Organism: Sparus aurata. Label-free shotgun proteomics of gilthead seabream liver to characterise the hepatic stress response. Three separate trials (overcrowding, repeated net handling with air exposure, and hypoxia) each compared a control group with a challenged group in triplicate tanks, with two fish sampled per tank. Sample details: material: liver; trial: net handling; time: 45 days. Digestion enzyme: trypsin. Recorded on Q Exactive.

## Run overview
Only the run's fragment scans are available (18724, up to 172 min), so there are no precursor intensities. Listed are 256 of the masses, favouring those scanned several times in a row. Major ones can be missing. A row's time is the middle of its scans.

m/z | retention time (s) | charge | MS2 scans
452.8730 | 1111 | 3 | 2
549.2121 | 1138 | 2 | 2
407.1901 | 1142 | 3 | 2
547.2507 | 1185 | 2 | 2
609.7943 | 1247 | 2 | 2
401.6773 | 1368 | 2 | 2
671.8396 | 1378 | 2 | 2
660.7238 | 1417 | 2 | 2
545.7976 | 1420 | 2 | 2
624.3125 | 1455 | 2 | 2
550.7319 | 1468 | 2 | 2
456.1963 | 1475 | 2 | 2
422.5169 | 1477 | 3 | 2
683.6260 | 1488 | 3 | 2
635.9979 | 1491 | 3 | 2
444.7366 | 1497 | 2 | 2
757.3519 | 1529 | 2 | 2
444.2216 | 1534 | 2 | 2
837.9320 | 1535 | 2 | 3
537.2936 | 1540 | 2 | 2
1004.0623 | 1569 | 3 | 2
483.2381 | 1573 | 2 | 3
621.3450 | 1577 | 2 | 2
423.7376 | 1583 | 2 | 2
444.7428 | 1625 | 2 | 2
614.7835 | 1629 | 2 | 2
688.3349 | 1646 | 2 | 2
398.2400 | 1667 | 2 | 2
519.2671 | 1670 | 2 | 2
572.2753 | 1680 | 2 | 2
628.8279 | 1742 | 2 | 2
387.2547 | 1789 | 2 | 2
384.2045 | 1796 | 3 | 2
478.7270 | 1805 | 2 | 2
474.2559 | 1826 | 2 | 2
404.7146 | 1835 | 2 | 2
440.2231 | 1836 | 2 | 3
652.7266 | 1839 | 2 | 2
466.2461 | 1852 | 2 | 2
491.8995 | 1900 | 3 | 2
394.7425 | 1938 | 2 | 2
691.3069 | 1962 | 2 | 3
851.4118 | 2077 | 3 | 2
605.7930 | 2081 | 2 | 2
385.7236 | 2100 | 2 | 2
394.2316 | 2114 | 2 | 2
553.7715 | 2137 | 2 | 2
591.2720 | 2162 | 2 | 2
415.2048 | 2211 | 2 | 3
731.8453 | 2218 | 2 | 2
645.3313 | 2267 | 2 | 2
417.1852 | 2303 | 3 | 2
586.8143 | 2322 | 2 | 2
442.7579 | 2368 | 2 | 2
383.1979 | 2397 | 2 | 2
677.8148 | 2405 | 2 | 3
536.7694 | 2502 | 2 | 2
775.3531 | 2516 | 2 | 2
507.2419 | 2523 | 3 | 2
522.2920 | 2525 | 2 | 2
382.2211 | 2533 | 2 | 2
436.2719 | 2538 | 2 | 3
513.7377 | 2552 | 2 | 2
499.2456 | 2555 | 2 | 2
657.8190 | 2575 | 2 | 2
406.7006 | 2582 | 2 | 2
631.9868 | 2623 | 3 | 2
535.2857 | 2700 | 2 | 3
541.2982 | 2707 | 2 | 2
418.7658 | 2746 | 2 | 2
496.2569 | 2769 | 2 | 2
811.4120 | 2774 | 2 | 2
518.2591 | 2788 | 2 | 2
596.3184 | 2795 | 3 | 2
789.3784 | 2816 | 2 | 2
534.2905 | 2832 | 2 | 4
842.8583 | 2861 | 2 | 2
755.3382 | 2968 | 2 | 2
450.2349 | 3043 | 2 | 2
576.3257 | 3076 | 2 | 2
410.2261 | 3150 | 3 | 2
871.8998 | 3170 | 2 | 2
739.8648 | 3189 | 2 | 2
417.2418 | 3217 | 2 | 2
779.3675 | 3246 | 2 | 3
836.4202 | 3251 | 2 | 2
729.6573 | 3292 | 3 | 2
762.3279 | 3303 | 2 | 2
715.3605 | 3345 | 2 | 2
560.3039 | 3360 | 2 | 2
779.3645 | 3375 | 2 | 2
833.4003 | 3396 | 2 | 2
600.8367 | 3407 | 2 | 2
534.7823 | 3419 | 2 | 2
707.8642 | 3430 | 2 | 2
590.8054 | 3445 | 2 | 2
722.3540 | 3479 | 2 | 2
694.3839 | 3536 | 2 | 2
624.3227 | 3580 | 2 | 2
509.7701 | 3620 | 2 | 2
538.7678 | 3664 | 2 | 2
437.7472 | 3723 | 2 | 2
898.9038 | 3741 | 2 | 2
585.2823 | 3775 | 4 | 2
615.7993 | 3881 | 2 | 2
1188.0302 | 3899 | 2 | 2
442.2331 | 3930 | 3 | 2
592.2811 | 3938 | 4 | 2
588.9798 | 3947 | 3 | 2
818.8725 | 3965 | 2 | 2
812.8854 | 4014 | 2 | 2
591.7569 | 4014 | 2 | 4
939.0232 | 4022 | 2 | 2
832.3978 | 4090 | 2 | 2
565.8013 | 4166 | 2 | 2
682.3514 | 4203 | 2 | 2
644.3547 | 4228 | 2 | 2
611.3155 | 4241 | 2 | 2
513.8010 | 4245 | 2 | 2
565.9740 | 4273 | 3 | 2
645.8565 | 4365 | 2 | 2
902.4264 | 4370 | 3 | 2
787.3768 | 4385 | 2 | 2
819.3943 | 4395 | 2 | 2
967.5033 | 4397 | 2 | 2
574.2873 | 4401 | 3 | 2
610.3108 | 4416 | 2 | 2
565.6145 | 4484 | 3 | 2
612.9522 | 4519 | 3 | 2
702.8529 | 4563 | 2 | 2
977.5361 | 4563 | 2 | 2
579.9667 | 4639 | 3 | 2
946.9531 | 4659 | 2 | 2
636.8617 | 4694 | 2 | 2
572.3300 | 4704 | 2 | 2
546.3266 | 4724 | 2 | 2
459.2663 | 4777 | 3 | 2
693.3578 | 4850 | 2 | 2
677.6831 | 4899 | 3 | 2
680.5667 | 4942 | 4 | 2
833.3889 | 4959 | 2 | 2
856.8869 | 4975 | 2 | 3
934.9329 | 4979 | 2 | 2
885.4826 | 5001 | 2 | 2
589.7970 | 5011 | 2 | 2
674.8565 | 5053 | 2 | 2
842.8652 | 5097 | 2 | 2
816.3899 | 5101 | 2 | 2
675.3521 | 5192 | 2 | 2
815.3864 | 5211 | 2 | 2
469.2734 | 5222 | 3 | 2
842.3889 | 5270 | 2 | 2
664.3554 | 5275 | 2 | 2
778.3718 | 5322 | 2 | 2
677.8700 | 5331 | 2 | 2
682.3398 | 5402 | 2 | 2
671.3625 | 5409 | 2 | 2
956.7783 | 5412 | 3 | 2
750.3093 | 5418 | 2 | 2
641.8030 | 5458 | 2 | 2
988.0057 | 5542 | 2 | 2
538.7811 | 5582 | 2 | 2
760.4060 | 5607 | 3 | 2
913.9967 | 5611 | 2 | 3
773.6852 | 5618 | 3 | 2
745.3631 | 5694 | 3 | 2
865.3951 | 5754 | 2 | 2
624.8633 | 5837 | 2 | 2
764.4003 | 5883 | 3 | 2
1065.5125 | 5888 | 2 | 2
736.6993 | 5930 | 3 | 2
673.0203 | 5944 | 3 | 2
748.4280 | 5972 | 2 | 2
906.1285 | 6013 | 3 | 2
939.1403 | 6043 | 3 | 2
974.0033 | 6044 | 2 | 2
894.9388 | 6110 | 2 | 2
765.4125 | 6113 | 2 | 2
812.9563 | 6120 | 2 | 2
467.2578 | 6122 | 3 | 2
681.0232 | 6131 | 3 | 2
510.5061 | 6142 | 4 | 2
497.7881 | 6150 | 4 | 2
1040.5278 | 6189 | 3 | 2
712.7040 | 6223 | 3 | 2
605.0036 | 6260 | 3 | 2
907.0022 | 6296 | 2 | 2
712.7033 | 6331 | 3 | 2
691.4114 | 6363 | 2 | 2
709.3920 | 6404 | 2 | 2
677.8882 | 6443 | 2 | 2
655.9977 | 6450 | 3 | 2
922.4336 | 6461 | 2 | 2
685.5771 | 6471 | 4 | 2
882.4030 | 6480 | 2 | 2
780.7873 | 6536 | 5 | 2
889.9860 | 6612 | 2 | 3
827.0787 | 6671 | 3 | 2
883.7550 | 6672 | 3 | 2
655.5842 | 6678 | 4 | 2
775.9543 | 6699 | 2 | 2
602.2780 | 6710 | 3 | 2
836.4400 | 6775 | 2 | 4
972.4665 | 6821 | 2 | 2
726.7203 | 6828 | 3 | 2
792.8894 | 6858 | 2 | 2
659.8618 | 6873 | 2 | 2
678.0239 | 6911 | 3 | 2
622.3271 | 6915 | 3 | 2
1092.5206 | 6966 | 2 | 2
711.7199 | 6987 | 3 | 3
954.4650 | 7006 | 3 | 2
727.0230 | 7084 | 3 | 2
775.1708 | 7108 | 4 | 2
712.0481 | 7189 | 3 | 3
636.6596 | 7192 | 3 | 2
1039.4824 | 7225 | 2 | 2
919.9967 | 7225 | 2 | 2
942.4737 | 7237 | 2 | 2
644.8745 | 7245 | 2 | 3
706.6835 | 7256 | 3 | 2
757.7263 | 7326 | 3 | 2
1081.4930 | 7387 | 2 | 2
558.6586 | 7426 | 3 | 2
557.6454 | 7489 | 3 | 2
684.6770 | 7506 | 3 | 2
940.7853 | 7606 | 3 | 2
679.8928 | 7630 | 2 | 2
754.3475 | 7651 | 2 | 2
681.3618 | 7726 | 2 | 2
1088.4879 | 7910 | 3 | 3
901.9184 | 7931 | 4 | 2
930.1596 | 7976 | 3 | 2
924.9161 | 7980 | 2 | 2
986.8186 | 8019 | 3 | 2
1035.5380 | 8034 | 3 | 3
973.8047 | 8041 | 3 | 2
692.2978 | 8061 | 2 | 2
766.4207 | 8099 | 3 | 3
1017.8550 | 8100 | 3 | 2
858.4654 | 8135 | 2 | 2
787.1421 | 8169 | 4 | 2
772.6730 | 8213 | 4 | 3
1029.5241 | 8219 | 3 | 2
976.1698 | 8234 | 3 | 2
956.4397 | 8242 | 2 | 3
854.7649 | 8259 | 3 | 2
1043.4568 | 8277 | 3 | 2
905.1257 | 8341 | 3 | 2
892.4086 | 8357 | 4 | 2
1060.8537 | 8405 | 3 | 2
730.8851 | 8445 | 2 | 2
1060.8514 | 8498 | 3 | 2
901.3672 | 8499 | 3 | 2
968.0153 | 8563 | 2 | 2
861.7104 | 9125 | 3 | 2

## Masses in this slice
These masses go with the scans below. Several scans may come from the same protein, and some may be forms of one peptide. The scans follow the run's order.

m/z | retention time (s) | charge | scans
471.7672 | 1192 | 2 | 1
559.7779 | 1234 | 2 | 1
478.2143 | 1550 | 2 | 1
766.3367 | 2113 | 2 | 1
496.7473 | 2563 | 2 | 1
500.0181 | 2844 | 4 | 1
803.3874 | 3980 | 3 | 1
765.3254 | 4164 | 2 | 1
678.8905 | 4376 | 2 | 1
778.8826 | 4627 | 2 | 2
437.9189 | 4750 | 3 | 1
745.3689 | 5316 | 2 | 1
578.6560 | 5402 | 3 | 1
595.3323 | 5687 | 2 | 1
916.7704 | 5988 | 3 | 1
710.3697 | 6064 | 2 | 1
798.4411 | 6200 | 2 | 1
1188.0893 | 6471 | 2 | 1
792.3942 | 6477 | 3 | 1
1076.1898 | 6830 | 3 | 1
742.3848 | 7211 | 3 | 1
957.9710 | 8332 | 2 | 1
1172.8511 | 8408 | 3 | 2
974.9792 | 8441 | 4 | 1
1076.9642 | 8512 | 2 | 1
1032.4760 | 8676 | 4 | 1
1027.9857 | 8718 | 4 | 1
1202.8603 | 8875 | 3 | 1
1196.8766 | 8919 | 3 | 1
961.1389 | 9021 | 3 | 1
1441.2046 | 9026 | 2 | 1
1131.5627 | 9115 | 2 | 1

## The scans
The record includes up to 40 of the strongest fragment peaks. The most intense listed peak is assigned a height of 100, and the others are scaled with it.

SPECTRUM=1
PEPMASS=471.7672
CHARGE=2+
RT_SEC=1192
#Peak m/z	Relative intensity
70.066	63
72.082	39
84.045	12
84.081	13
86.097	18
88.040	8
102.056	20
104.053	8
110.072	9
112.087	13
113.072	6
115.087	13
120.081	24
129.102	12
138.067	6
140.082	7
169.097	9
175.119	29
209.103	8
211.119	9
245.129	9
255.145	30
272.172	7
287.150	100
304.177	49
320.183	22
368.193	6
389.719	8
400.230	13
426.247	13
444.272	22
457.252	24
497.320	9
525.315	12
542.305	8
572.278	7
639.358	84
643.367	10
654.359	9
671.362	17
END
Possible peptides:
1. FRPAAGAPR | confident, 99%
Source protein: 40S ribosomal protein S26 (RPS26, A0A671X569)
Labelled peaks: 70.07 P immonium, 112.09 R-NH3 immonium, 120.08 F immonium, 169.10 int PA, 175.12 y1, 255.15 y2-NH3, 272.17 y2, 287.15 b2-NH3, 304.18 b2, 320.18 y7(2+), 368.19 int PAAGA, 389.72 y8-NH3(2+), 400.23 y4, 542.31 y6, 639.36 y7, 643.37 a7, 671.36 b7
Likely interfering peptide: ARPTVEADDGPQR/3 at m/z 471.24, with 426.25 b4, 457.25 y4, 525.32 b5, 572.28 y5, 654.36 b6

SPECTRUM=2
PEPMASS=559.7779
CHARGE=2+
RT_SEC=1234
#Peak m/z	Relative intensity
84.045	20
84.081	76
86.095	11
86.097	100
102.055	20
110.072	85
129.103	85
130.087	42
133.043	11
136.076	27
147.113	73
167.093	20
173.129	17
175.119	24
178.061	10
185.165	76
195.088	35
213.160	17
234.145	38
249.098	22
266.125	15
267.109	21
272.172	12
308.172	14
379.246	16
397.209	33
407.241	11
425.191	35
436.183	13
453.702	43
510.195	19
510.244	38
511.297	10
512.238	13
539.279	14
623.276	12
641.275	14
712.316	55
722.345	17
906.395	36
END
Possible peptides:
1. VLGHAEDYSK | confident, 99%
Source protein: Very-long-chain (3R)-3-hydroxyacyl-CoA dehydratase (HACD2, A0A671X5E6)
Labelled peaks: 84.05 E-H2O immonium, 84.08 K-NH3 immonium, 86.10 L/I immonium, 102.06 E immonium, 110.07 H immonium, 129.10 y1-H2O, 130.09 y1-NH3, 136.08 Y immonium, 147.11 y1, 167.09 int GH-CO, 185.17 a2, 195.09 int GH, 213.16 b2, 234.15 y2, 266.13 int GHA, 308.17 int LGH, 379.25 a4, 397.21 y3, 407.24 b4, 425.19 y7(2+), 453.70 y8(2+), 510.24 y9(2+), 512.24 y4, 641.28 y5, 712.32 y6, 722.35 b7, 906.40 y8

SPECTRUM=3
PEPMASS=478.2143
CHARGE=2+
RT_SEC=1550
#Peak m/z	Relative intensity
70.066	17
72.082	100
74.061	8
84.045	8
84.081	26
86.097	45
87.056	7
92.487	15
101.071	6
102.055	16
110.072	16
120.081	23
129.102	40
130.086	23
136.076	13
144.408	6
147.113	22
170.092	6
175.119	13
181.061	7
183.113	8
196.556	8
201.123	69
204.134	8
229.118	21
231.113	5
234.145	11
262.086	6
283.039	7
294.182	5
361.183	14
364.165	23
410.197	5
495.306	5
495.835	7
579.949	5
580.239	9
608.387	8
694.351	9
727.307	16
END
Possible peptides:
1. VEFSEC[+57.0215]GK | confident, 99%
Source protein: Macrophage stimulating 1 (MST1, A0A671W9Y9)
Labelled peaks: 72.08 V immonium, 84.05 E-H2O immonium, 84.08 K-NH3 immonium, 102.06 E immonium, 120.08 F immonium, 129.10 y1-H2O, 130.09 y1-NH3, 147.11 y1, 201.12 a2, 204.13 y2, 229.12 b2, 364.17 y3, 580.24 y5, 727.31 y6

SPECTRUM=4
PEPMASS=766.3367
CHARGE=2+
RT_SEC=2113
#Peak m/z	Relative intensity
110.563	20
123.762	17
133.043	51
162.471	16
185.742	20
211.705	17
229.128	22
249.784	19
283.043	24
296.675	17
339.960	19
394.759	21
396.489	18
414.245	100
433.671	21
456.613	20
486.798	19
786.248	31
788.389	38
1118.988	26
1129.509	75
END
Possible peptides:
1. ELC[+57.0215]PDETASDPAAR | possible, 60%
Source protein: Apolipoprotein M (A0A671U4N2), if the peptide is right
Labelled peaks: 133.04 C(cam) immonium, 229.13 y2-NH3, 414.25 y4, 788.39 y8, 1129.51 y11

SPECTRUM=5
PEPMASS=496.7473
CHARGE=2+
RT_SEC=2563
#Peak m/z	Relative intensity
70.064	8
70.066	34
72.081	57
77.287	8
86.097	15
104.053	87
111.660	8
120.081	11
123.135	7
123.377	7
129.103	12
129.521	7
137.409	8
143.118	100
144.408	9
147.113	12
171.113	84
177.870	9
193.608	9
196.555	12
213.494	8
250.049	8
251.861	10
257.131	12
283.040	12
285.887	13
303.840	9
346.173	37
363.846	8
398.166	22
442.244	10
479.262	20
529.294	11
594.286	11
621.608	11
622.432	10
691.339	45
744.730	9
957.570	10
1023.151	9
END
Possible peptides:
1. AVMPDGQFK | confident, 99%
Source protein: Peroxiredoxin-1 (PRDX1, A0A671UQR2)
Labelled peaks: 70.07 P immonium, 72.08 V immonium, 104.05 M immonium, 120.08 F immonium, 129.10 y1-H2O, 143.12 a2, 147.11 y1, 171.11 b2, 346.17 y6(2+), 398.17 int PDGQ, 479.26 y4, 594.29 y5, 691.34 y6

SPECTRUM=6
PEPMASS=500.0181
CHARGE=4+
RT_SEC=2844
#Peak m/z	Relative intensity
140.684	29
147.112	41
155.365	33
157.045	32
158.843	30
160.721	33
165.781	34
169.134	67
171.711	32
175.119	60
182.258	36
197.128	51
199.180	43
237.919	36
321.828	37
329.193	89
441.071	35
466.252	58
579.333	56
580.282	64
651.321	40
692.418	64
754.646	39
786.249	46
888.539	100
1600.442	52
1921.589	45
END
Possible peptides:
1. ATAHAQAQLGC[+57.0215]PVIIHPGR | probable, 90%
Source protein: N-acetyltaurine hydrolase (PTER, A0A671VWX0)
Labelled peaks: 169.13 int PV-CO, 175.12 y1, 197.13 int PV, 329.19 y3, 466.25 y4, 579.33 y5, 580.28 b6, 651.32 b7, 692.42 y6, 888.54 y8

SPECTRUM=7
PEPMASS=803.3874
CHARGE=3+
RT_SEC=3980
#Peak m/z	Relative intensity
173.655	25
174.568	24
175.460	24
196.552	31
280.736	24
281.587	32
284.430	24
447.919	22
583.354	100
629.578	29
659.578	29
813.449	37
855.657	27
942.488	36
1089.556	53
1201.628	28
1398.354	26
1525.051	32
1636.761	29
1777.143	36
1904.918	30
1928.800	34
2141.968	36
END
Possible peptides:
1. ITHSSGGKYEC[+57.0215]VFETEPPLTR | possible, 60%
Source protein: Basigin (BSG, A0A671UCS6), if the peptide is right
Labelled peaks: 583.35 y5, 813.45 y7, 942.49 y8, 1089.56 y9

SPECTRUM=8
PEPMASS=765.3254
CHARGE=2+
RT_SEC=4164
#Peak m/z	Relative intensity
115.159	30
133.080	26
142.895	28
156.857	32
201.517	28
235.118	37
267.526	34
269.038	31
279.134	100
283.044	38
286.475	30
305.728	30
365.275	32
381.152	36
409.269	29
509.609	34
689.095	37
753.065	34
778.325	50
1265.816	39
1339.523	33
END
Possible peptides:
1. DAGHPHYPFNDPY | probable, 90%
Source protein: alcohol dehydrogenase (NADP(+)) (AKR1A1, A0A671UXD9)
Labelled peaks: 279.13 y2, 381.15 b4, 778.33 b7

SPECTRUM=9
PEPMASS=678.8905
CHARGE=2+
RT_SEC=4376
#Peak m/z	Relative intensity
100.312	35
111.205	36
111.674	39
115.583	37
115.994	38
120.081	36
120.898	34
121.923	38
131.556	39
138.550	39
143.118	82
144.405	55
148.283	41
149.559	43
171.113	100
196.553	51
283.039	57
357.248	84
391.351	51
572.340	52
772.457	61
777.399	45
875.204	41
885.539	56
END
Possible peptides:
1. VAAETLSLSQPLK | probable, 90%
Source protein: Septin (SEPTIN8, A0A671YAC4)
Labelled peaks: 143.12 a2, 171.11 b2, 357.25 y3, 572.34 y5, 772.46 y7, 885.54 y8

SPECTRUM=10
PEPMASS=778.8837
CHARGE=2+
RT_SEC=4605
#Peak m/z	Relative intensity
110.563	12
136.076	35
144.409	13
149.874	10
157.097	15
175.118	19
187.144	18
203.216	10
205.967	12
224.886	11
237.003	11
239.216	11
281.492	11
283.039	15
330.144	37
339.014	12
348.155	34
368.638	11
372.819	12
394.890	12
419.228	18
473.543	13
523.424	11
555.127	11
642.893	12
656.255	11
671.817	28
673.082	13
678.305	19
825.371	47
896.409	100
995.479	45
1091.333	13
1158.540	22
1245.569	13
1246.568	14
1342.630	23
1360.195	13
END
Possible peptides:
1. ITPSYVAFTSEGER | confident, 99%
Source protein: Endoplasmic reticulum chaperone BIP (HSPA5, A0A671V0X6)
Labelled peaks: 136.08 Y immonium, 175.12 y1, 187.14 a2, 330.14 int PSY-H2O, 348.16 int PSY, 419.23 int VAFT, 671.82 y12(2+), 678.31 y6, 825.37 y7, 896.41 y8, 995.48 y9, 1158.54 y10, 1245.57 y11, 1246.57 y11+i, 1342.63 y12

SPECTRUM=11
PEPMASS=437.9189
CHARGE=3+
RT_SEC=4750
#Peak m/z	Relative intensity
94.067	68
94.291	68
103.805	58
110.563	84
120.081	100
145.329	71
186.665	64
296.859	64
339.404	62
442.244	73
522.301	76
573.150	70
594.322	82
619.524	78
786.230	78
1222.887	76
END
Possible peptides:
1. THLGLPVFNSVK | possible, 60%
Source protein: Succinate--CoA ligase [ADP/GDP-forming] subunit alpha, mitochondrial (SUCLG1, A0A671X1X7), if the peptide is right
Labelled peaks: 120.08 F immonium, 522.30 b5, 594.32 y5

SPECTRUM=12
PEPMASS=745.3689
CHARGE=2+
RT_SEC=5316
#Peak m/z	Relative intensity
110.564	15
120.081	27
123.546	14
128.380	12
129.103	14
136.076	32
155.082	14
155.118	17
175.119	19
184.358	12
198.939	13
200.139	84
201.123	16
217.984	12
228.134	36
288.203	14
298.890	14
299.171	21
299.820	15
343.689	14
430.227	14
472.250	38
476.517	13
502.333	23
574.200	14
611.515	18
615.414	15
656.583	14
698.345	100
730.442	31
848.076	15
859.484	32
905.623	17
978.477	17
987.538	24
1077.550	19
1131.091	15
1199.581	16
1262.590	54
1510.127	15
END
Possible peptides:
1. NIDC[+57.0215]GAEDITILR | confident, 99%
Source protein: Paraoxonase (LOC115567495, A0A671TVX3)
Labelled peaks: 175.12 y1, 200.14 a2, 228.13 b2, 288.20 y2, 502.33 y4, 615.41 y5, 730.44 y6, 859.48 y7, 987.54 y9, 1262.59 y11

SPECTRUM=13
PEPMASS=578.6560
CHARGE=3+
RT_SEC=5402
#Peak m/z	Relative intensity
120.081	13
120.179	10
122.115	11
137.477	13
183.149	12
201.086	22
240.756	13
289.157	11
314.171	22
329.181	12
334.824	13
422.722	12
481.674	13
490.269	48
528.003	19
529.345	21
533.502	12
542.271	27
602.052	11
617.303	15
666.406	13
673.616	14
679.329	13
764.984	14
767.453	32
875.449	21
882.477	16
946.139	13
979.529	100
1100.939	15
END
Possible peptides:
1. LSQLAELPDTHQLLR | probable, 90%
Source protein: Short-chain specific acyl-CoA dehydrogenase, mitochondrial (ACADS, A0A671XPE7)
Labelled peaks: 201.09 int AE, 314.17 int LAE, 329.18 b3, 490.27 y8(2+), 529.35 y4, 666.41 y5, 767.45 y6, 882.48 y7, 979.53 y8

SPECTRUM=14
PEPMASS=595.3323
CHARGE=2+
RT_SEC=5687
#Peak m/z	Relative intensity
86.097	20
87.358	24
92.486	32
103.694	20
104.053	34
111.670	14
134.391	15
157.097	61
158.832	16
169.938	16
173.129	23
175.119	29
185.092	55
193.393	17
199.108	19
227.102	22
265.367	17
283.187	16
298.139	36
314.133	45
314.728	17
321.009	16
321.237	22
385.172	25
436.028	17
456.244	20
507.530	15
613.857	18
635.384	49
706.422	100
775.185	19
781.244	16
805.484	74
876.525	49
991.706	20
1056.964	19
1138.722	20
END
Possible peptides:
1. SPEAVAFTVLR | confident, 99%
Source protein: Basigin (BSG, A0A671UCS6)
Labelled peaks: 86.10 L/I immonium, 157.10 a2, 175.12 y1, 185.09 b2, 199.11 int PE-CO, 227.10 int PE, 298.14 int PEA, 314.13 b3, 385.17 b4, 635.38 y5, 706.42 y6, 805.48 y7, 876.53 y8

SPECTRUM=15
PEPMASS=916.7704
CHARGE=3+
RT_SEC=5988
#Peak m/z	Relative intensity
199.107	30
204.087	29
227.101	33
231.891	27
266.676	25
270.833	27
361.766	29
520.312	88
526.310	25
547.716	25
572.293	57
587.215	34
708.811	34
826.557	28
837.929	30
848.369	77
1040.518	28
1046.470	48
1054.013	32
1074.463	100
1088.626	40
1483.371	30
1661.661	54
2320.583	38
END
Possible peptides:
1. YC[+57.0215]RPEAAPEPEMGGDPTGTIVPYLK | possible, 60%
Source protein: Signal transducer and activator of transcription (STAT3, A0A671XUB0), if the peptide is right
Labelled peaks: 520.31 y4, 587.22 int PEMGGD, 837.93 y16(2+), 848.37 b7, 1046.47 a9, 1074.46 b9, 1088.63 y10

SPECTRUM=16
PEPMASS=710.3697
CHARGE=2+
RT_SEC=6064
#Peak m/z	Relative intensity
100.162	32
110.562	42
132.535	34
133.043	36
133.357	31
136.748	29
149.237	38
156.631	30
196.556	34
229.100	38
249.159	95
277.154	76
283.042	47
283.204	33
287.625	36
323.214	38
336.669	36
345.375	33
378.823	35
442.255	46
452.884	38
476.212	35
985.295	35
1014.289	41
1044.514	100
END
Possible peptides:
1. YIVPMIQVDGER | probable, 90%
Source protein: alcohol dehydrogenase (NADP(+)) (AKR1A1, A0A671UXD9)
Labelled peaks: 249.16 a2, 277.15 b2, 476.21 y4, 1044.51 y9

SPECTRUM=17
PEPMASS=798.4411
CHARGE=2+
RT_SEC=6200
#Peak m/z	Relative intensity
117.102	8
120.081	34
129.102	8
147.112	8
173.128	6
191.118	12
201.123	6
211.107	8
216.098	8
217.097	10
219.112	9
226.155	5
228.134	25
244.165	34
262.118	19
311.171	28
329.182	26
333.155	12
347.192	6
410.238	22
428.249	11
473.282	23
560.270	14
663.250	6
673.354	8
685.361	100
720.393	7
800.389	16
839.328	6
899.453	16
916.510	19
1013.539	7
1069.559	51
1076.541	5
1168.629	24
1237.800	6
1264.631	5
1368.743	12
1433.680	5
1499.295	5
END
Possible peptides:
1. VQTVVGLVDPDQLGR | confident, 99%
Source protein: N-acetyltaurine hydrolase (PTER, A0A671VWX0)
Labelled peaks: 173.13 int TV-CO, 201.12 int TV, 211.11 b2-NH3, 228.13 b2, 311.17 b3-H2O, 329.18 b3, 410.24 b4-H2O, 428.25 b4, 473.28 y4, 685.36 y6, 800.39 y7, 899.45 y8, 1069.56 y10, 1168.63 y11, 1368.74 y13

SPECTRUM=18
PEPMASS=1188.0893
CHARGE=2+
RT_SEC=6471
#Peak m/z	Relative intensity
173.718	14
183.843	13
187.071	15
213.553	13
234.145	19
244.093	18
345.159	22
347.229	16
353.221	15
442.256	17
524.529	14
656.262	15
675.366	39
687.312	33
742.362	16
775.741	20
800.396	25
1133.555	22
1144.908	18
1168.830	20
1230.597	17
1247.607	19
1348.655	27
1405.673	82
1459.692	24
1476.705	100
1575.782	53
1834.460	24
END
Possible peptides:
1. LGGEVAC[+57.0215]LVAGTNC[+57.0215]AQVAEQISK | probable, 90%
Source protein: Electron transfer flavoprotein subunit alpha, mitochondrial (ETFA, A0A671XRW6)
Labelled peaks: 187.07 int GE, 234.15 y2, 244.09 int GGE, 345.16 int AC[+57.0215]L, 347.23 y3, 675.37 y6, 687.31 b7, 800.40 b8, 1133.56 y10, 1230.60 y11-NH3, 1247.61 y11, 1348.66 y12, 1405.67 y13, 1459.69 y14-NH3, 1476.71 y14, 1575.78 y15

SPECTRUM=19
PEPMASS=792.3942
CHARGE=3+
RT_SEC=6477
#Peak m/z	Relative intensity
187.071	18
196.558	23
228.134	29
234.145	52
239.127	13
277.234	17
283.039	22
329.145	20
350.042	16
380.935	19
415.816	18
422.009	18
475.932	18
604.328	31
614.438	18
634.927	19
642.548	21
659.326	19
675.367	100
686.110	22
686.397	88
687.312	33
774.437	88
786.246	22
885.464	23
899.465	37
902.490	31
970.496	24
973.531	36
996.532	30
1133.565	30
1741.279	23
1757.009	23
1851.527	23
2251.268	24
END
The same neutral mass as scan 18, at another charge and at about the same time. The peaks in common include scan 18's b7, y2, y6 and y10.
Possible peptides:
1. LGGEVAC[+57.0215]LVAGTNC[+57.0215]AQVAEQISK | confident, 99%
Source protein: Electron transfer flavoprotein subunit alpha, mitochondrial (ETFA, A0A671XRW6)
Labelled peaks: 187.07 int GE, 228.13 b3, 234.15 y2, 329.15 int AEQ, 604.33 y5, 675.37 y6, 687.31 b7, 774.44 y7, 885.46 y8-NH3, 899.47 b9, 902.49 y8, 970.50 b10, 973.53 y9, 1133.57 y10

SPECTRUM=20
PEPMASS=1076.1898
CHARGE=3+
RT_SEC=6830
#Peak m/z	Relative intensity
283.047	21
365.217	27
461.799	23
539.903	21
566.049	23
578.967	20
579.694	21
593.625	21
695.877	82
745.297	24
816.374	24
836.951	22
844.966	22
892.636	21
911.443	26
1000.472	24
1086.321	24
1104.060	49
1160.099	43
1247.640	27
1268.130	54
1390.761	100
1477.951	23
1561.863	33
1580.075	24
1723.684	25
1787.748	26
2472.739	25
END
Possible peptides:
1. TTEC[+57.0215]SLSEISSVDEQGIPIYRPAAGAEAFK | possible, 60%
Source protein: Vitellogenin domain-containing protein (pum2, A0A671W5P2), if the peptide is right
Labelled peaks: 365.22 y3, 695.88 y13(2+), 844.97 y16(2+), 1160.10 y22(2+), 1268.13 y24(2+), 1390.76 y13

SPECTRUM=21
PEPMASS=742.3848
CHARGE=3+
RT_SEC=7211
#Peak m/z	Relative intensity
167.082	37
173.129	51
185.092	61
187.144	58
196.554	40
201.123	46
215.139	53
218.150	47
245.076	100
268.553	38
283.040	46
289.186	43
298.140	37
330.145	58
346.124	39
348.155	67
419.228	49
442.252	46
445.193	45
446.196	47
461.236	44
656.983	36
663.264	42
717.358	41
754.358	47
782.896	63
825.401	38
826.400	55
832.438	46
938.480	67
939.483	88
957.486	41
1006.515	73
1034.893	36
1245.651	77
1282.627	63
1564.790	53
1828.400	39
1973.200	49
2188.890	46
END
Possible peptides:
1. ITPSYVAFTSEGERLIGDAAK | probable, 90%
Source protein: Endoplasmic reticulum chaperone BIP (HSPA5, A0A671V0X6)
Labelled peaks: 187.14 a2, 201.12 y2-NH3, 215.14 b2, 218.15 y2, 289.19 y3, 330.15 int PSY-H2O, 348.16 int PSY, 419.23 int VAFT, 461.24 y5, 782.90 y15(2+), 832.44 y16(2+), 957.49 y18(2+), 1245.65 y12, 1564.79 y15

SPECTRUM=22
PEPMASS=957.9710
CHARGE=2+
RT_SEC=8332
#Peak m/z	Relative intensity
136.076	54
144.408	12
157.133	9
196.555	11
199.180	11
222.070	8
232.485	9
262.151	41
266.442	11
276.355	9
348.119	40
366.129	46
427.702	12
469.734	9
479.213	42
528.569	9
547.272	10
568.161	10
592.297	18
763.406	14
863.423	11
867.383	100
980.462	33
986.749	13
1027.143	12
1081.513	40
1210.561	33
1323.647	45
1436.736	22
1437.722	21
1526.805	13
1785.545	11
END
Possible peptides:
1. DSYLILETLPTEYDSR | confident, 99%
Source protein: Proteasome 26S subunit, ATPase 3 (PSMC3, A0A671U207)
Labelled peaks: 136.08 Y immonium, 262.15 y2, 348.12 b3-H2O, 366.13 b3, 479.21 b4, 592.30 b5, 867.38 y7, 980.46 y8, 1081.51 y9, 1210.56 y10, 1323.65 y11, 1436.74 y12

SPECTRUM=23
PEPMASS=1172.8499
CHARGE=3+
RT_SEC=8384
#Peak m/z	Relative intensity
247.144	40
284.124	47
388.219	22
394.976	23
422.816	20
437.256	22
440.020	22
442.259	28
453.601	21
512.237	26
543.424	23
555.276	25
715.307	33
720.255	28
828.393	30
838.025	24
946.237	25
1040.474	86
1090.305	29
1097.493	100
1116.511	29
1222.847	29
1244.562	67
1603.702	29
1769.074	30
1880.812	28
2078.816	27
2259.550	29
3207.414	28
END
Possible peptides:
1. VFPADLDQTAMHGESSYYIM[+15.9949]FGPDIC[+57.0215]GYSTK | unlikely, 35%
2. VFPADLDQTAM[+15.9949]HGESSYYIMFGPDIC[+57.0215]GYSTK | unlikely, 25%
Source protein: Calreticulin (calr3b, A0A671YW03), if the peptide is right
Labelled peaks, assuming the first: 247.14 b2, 284.12 int PAD, 512.24 int PADLD, 555.28 y5, 715.31 y6, 828.39 y7, 1040.47 y9, 1097.49 y10, 1244.56 y11

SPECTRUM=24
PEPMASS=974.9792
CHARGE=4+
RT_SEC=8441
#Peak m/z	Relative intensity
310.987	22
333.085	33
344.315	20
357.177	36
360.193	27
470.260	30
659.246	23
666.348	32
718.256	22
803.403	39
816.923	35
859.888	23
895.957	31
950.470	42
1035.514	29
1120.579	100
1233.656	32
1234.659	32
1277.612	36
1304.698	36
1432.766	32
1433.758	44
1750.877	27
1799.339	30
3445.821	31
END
Possible peptides:
1. LLQDLEVNHVEVDAC[+57.0215]GDAQSAAEGAALGLFHYDQLK | probable, 90%
Source protein: Cytosol aminopeptidase (LAP3, A0A671YJU8)
Labelled peaks: 333.09 int C[+57.0215]GD, 357.18 int LQD, 470.26 b4, 666.35 y5, 803.40 y6, 816.92 y15(2+), 895.96 y17(2+), 950.47 y7, 1120.58 y9, 1233.66 y10, 1234.66 y10+i, 1304.70 y11, 1432.77 y13, 1433.76 y13+i

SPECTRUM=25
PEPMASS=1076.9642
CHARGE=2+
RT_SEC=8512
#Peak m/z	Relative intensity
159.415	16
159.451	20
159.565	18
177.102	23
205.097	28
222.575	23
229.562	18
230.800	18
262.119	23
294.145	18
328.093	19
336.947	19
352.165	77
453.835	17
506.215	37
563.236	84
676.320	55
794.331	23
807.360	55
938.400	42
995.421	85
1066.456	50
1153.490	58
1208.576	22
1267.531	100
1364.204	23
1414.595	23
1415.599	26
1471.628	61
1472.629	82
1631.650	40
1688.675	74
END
Possible peptides:
1. GFFLGC[+57.0215]GFNSAGMMLGGGC[+57.0215]GR | confident, 99%
Source protein: Sarcosine dehydrogenase, mitochondrial (SARDH, A0A671X3W7)
Labelled peaks: 177.10 a2, 205.10 b2, 262.12 int FN, 352.17 b3, 506.22 y5, 563.24 y6, 676.32 y7, 807.36 y8, 938.40 y9, 995.42 y10, 1066.46 y11, 1153.49 y12, 1267.53 y13, 1414.60 y14, 1415.60 y14+i, 1471.63 y15, 1472.63 y15+i, 1631.65 y16, 1688.68 y17

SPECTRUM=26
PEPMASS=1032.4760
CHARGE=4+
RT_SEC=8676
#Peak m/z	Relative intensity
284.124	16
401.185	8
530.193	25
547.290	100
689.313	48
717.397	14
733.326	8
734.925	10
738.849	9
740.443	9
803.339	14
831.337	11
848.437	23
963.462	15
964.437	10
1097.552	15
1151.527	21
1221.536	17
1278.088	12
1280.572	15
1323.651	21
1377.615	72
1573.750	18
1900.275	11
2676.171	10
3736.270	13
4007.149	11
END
Possible peptides:
1. APVPRPGYQMPEPDGC[+57.0215]SSYFFGLPVPEGMDMGIPAMTK | probable, 90%
Source protein: a variant or close relative of Group XIIB secretory phospholipase A2-like protein (PLA2G12B, A0A671TP37)
Labelled peaks: 284.12 int PEG, 401.19 int PAMT, 530.19 int PEGMD, 547.29 y5, 689.31 y13(2+), 717.40 y7, 738.85 y14(2+), 848.44 y8, 963.46 y9, 1097.55 b10, 1151.53 y11, 1280.57 y12, 1323.65 b12, 1377.62 y13, 1573.75 y15

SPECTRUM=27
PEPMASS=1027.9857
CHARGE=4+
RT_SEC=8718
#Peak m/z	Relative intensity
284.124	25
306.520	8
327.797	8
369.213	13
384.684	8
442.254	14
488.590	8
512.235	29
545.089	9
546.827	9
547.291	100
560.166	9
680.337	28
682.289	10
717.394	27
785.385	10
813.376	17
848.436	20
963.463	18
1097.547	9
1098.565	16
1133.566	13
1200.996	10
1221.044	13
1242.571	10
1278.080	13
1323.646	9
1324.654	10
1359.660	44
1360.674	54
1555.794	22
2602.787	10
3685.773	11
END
Possible peptides:
1. APVPRPGYQMPEPDGC[+57.0215]SSYFFGLPVPEGLDMGIPAMTK | probable, 90%
Source protein: Group XIIB secretory phospholipase A2-like protein (PLA2G12B, A0A671TP37)
Labelled peaks: 284.12 int PEG, 512.24 int PEGLD, 547.29 y5, 680.34 y13(2+), 717.39 y7, 848.44 y8, 963.46 y9, 1097.55 b10, 1133.57 y11, 1221.04 b22(2+), 1323.65 b12, 1324.65 b12+i, 1359.66 y13, 1360.67 y13+i, 1555.79 y15

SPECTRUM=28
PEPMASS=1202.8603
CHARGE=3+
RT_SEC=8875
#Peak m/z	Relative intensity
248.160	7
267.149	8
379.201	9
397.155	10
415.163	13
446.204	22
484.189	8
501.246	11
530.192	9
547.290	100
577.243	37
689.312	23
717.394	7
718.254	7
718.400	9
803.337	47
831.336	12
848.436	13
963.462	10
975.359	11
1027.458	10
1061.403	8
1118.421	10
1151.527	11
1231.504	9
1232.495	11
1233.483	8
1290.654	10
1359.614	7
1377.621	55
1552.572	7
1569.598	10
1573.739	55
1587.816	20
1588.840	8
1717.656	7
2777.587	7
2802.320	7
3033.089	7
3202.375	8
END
Relative to scan 26, the neutral mass is about 520.32 Da lighter. Recurring here: scan 26's y5, y7, y8, y9, y11, y13, y13(2+) and y15. Moved by the same mass: that scan's b10 to 577.24 (b5 here), b12 to 803.34 (b7 here).
Possible peptides:
1. PGYQMPEPDGC[+57.0215]SSYFFGLPVPEGMDMGIPAMTK | probable, 90%
Source protein: a variant or close relative of Group XIIB secretory phospholipase A2-like protein (PLA2G12B, A0A671TP37)
Labelled peaks: 248.16 y2, 379.20 y3, 415.16 int PEGM, 446.20 b4, 530.19 int PEGMD, 547.29 y5, 577.24 b5, 689.31 y13(2+), 717.39 y7, 803.34 b7, 848.44 y8, 963.46 y9, 1151.53 y11, 1359.61 y13-H2O, 1377.62 y13, 1552.57 b14-NH3, 1569.60 b14, 1573.74 y15

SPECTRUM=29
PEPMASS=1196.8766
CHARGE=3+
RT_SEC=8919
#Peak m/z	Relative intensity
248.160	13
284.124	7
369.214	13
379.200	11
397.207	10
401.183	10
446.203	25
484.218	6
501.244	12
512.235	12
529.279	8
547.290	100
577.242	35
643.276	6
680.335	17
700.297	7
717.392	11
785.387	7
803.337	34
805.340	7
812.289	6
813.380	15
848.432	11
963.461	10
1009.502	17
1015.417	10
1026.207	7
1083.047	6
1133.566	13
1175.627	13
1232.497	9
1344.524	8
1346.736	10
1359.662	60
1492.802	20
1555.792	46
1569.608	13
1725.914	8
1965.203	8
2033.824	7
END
Relative to scan 27, the neutral mass is about 520.31 Da lighter. Shared peaks include that scan's y5, y7, y8, y9, y11, y13, y13(2+) and y15. Moved by the same mass: that scan's b10 to 577.24 (b5 here), b12 to 803.34 (b7 here).
Possible peptides:
1. PGYQMPEPDGC[+57.0215]SSYFFGLPVPEGLDMGIPAMTK | probable, 90%
Source protein: Group XIIB secretory phospholipase A2-like protein (PLA2G12B, A0A671TP37)
Labelled peaks: 248.16 y2, 284.12 int PEG, 379.20 y3, 397.21 int PEGL, 401.18 int PAMT, 446.20 b4, 512.24 int PEGLD, 529.28 y5-H2O, 547.29 y5, 577.24 b5, 643.28 int PEGLDM, 680.34 y13(2+), 717.39 y7, 803.34 b7, 848.43 y8, 963.46 y9, 1015.42 b9, 1083.05 y20-H2O(2+), 1133.57 y11, 1359.66 y13, 1555.79 y15, 1569.61 b14, 2033.82 b18

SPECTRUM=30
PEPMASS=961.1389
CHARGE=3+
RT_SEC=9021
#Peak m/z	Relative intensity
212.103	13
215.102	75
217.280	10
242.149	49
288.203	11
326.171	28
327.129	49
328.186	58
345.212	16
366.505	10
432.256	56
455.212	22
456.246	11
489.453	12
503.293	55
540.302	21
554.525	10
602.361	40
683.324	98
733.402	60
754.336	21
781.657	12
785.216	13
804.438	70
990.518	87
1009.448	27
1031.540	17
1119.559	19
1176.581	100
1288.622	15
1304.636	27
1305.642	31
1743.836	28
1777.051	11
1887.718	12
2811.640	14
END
Possible peptides:
1. DVLQPLDELDPNDLQGEWAMVAGSLR | confident, 99%
Source protein: Apolipoprotein M (A0A671U4N2)
Labelled peaks: 212.10 int PN, 215.10 b2, 242.15 int LQ, 288.20 y2, 326.17 int PLD, 327.13 int DPN, 328.19 b3, 432.26 y4, 455.21 int PLDE, 456.25 b4, 503.29 y5, 602.36 y6, 683.32 int PLDELD, 733.40 y7, 804.44 y8, 990.52 y9, 1119.56 y10, 1176.58 y11, 1304.64 y12, 1305.64 y12+i, 1743.84 y16

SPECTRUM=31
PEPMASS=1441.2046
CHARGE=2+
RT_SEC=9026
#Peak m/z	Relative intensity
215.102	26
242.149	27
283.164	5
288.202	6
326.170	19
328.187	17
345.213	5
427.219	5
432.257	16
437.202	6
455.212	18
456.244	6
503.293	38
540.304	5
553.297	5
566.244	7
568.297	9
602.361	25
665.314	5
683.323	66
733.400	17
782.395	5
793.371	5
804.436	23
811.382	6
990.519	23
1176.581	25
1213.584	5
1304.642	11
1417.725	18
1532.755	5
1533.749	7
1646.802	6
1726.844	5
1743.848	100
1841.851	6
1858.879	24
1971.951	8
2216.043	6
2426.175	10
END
The same neutral mass as scan 30, in a different charge state and at about the same time. The peaks in common include scan 30's y5, y6, y7, y8, y9, y11, y12 and y16.
Possible peptides:
1. DVLQPLDELDPNDLQGEWAMVAGSLR | confident, 99%
Source protein: Apolipoprotein M (A0A671U4N2)
Labelled peaks: 215.10 b2, 242.15 int LQ, 288.20 y2, 326.17 int PLD, 328.19 b3, 432.26 y4, 455.21 int PLDE, 456.24 b4, 503.29 y5, 553.30 b5, 568.30 int PLDEL, 602.36 y6, 683.32 int PLDELD, 733.40 y7, 804.44 y8, 990.52 y9, 1176.58 y11, 1213.58 y22(2+), 1304.64 y12, 1417.73 y13, 1532.76 y14, 1533.75 y14+i, 1646.80 y15, 1743.85 y16, 1841.85 y17-NH3, 1858.88 y17, 1971.95 y18, 2216.04 y20, 2426.18 y22

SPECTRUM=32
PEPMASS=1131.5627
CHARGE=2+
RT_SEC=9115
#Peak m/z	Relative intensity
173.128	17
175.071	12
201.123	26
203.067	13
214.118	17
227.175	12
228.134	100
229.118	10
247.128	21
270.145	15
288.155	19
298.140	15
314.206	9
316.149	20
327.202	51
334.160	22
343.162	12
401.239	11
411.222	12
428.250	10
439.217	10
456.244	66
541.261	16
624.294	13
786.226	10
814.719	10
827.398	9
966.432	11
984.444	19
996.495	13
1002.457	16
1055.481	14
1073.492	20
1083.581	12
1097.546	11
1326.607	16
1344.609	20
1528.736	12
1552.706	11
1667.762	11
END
Possible peptides:
1. INVEPDGTGLTC[+57.0215]SLASSILSDL | probable, 90%
Source protein: Peroxiredoxin-5 (PRDX5, G0T336)
Labelled peaks: 173.13 int SL-CO, 175.07 int SS, 201.12 int SL, 203.07 int SD, 214.12 int NV, 227.18 int IL, 228.13 b2, 229.12 y2-H2O, 247.13 y2, 270.15 int SSI-H2O, 288.16 int SSI, 314.21 int SIL, 316.15 y3-H2O, 327.20 b3, 334.16 y3, 343.16 int NVE, 401.24 int SSIL, 428.25 a4, 439.22 b4-NH3, 456.24 b4, 541.26 int PDGTGL, 996.50 b10, 1097.55 b11, 1326.61 b13-H2O, 1344.61 b13, 1528.74 b15

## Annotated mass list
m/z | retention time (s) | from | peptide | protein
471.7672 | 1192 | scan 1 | FRPAAGAPR | RPS26
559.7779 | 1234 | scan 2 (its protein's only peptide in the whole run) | VLGHAEDYSK | HACD2 (rests on one peptide)
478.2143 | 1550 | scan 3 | VEFSEC[+57.0215]GK | MST1
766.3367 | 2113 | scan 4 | ELC[+57.0215]PDETASDPAAR (uncertain) | Apolipoprotein M (A0A671U4N2), if the peptide is right
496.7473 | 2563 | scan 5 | AVMPDGQFK | PRDX1
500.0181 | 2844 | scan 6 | ATAHAQAQLGC[+57.0215]PVIIHPGR | PTER
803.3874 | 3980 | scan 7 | ITHSSGGKYEC[+57.0215]VFETEPPLTR (uncertain) | BSG, if the peptide is right
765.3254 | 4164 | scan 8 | DAGHPHYPFNDPY | AKR1A1
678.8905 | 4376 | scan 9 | VAAETLSLSQPLK | SEPTIN8
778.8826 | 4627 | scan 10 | ITPSYVAFTSEGER | HSPA5
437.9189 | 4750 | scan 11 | THLGLPVFNSVK (uncertain) | SUCLG1, if the peptide is right
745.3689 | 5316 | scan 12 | NIDC[+57.0215]GAEDITILR | Paraoxonase (A0A671TVX3)
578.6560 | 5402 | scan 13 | LSQLAELPDTHQLLR | ACADS
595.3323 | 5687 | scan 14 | SPEAVAFTVLR | BSG
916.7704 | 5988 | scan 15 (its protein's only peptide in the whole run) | YC[+57.0215]RPEAAPEPEMGGDPTGTIVPYLK (uncertain) | STAT3, if the peptide is right (rests on one peptide)
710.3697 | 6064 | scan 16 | YIVPMIQVDGER | AKR1A1
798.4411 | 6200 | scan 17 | VQTVVGLVDPDQLGR | PTER
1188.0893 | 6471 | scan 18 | LGGEVAC[+57.0215]LVAGTNC[+57.0215]AQVAEQISK | ETFA
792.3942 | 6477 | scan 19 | LGGEVAC[+57.0215]LVAGTNC[+57.0215]AQVAEQISK | ETFA
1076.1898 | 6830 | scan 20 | TTEC[+57.0215]SLSEISSVDEQGIPIYRPAAGAEAFK (uncertain) | pum2, if the peptide is right
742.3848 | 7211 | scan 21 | ITPSYVAFTSEGERLIGDAAK | HSPA5
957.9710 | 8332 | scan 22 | DSYLILETLPTEYDSR | PSMC3
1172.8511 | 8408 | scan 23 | VFPADLDQTAMHGESSYYIM[+15.9949]FGPDIC[+57.0215]GYSTK (only a guess) | calr3b, if the peptide is right
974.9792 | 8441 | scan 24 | LLQDLEVNHVEVDAC[+57.0215]GDAQSAAEGAALGLFHYDQLK | LAP3
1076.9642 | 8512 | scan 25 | GFFLGC[+57.0215]GFNSAGMMLGGGC[+57.0215]GR | SARDH
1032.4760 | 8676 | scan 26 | APVPRPGYQMPEPDGC[+57.0215]SSYFFGLPVPEGMDMGIPAMTK | a variant or close relative of PLA2G12B
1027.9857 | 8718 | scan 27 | APVPRPGYQMPEPDGC[+57.0215]SSYFFGLPVPEGLDMGIPAMTK | PLA2G12B
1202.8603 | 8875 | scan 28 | PGYQMPEPDGC[+57.0215]SSYFFGLPVPEGMDMGIPAMTK | a variant or close relative of PLA2G12B
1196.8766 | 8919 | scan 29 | PGYQMPEPDGC[+57.0215]SSYFFGLPVPEGLDMGIPAMTK | PLA2G12B
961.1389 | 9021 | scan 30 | DVLQPLDELDPNDLQGEWAMVAGSLR | Apolipoprotein M (A0A671U4N2)
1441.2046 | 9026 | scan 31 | DVLQPLDELDPNDLQGEWAMVAGSLR | Apolipoprotein M (A0A671U4N2)
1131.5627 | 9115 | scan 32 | INVEPDGTGLTC[+57.0215]SLASSILSDL | PRDX5

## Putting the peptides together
- Scans 6 and 17: 2 peptides of N-acetyltaurine hydrolase (PTER, A0A671VWX0). These scans cover residues 8-22 and 186-204 of its 349 residues.
- Scans 8 and 16: 2 peptides of alcohol dehydrogenase (NADP(+)) (AKR1A1, A0A671UXD9). These scans cover residues 332-343 and 347-359 of its 359 residues.
- Scans 10 and 21: 2 peptides of Endoplasmic reticulum chaperone BIP (HSPA5, A0A671V0X6). These scans cover residues 67-87 of its 662 residues.
- Scans 26, 27, 28 and 29: 4 peptides of Group XIIB secretory phospholipase A2-like protein (PLA2G12B, A0A671TP37) or of its close relatives.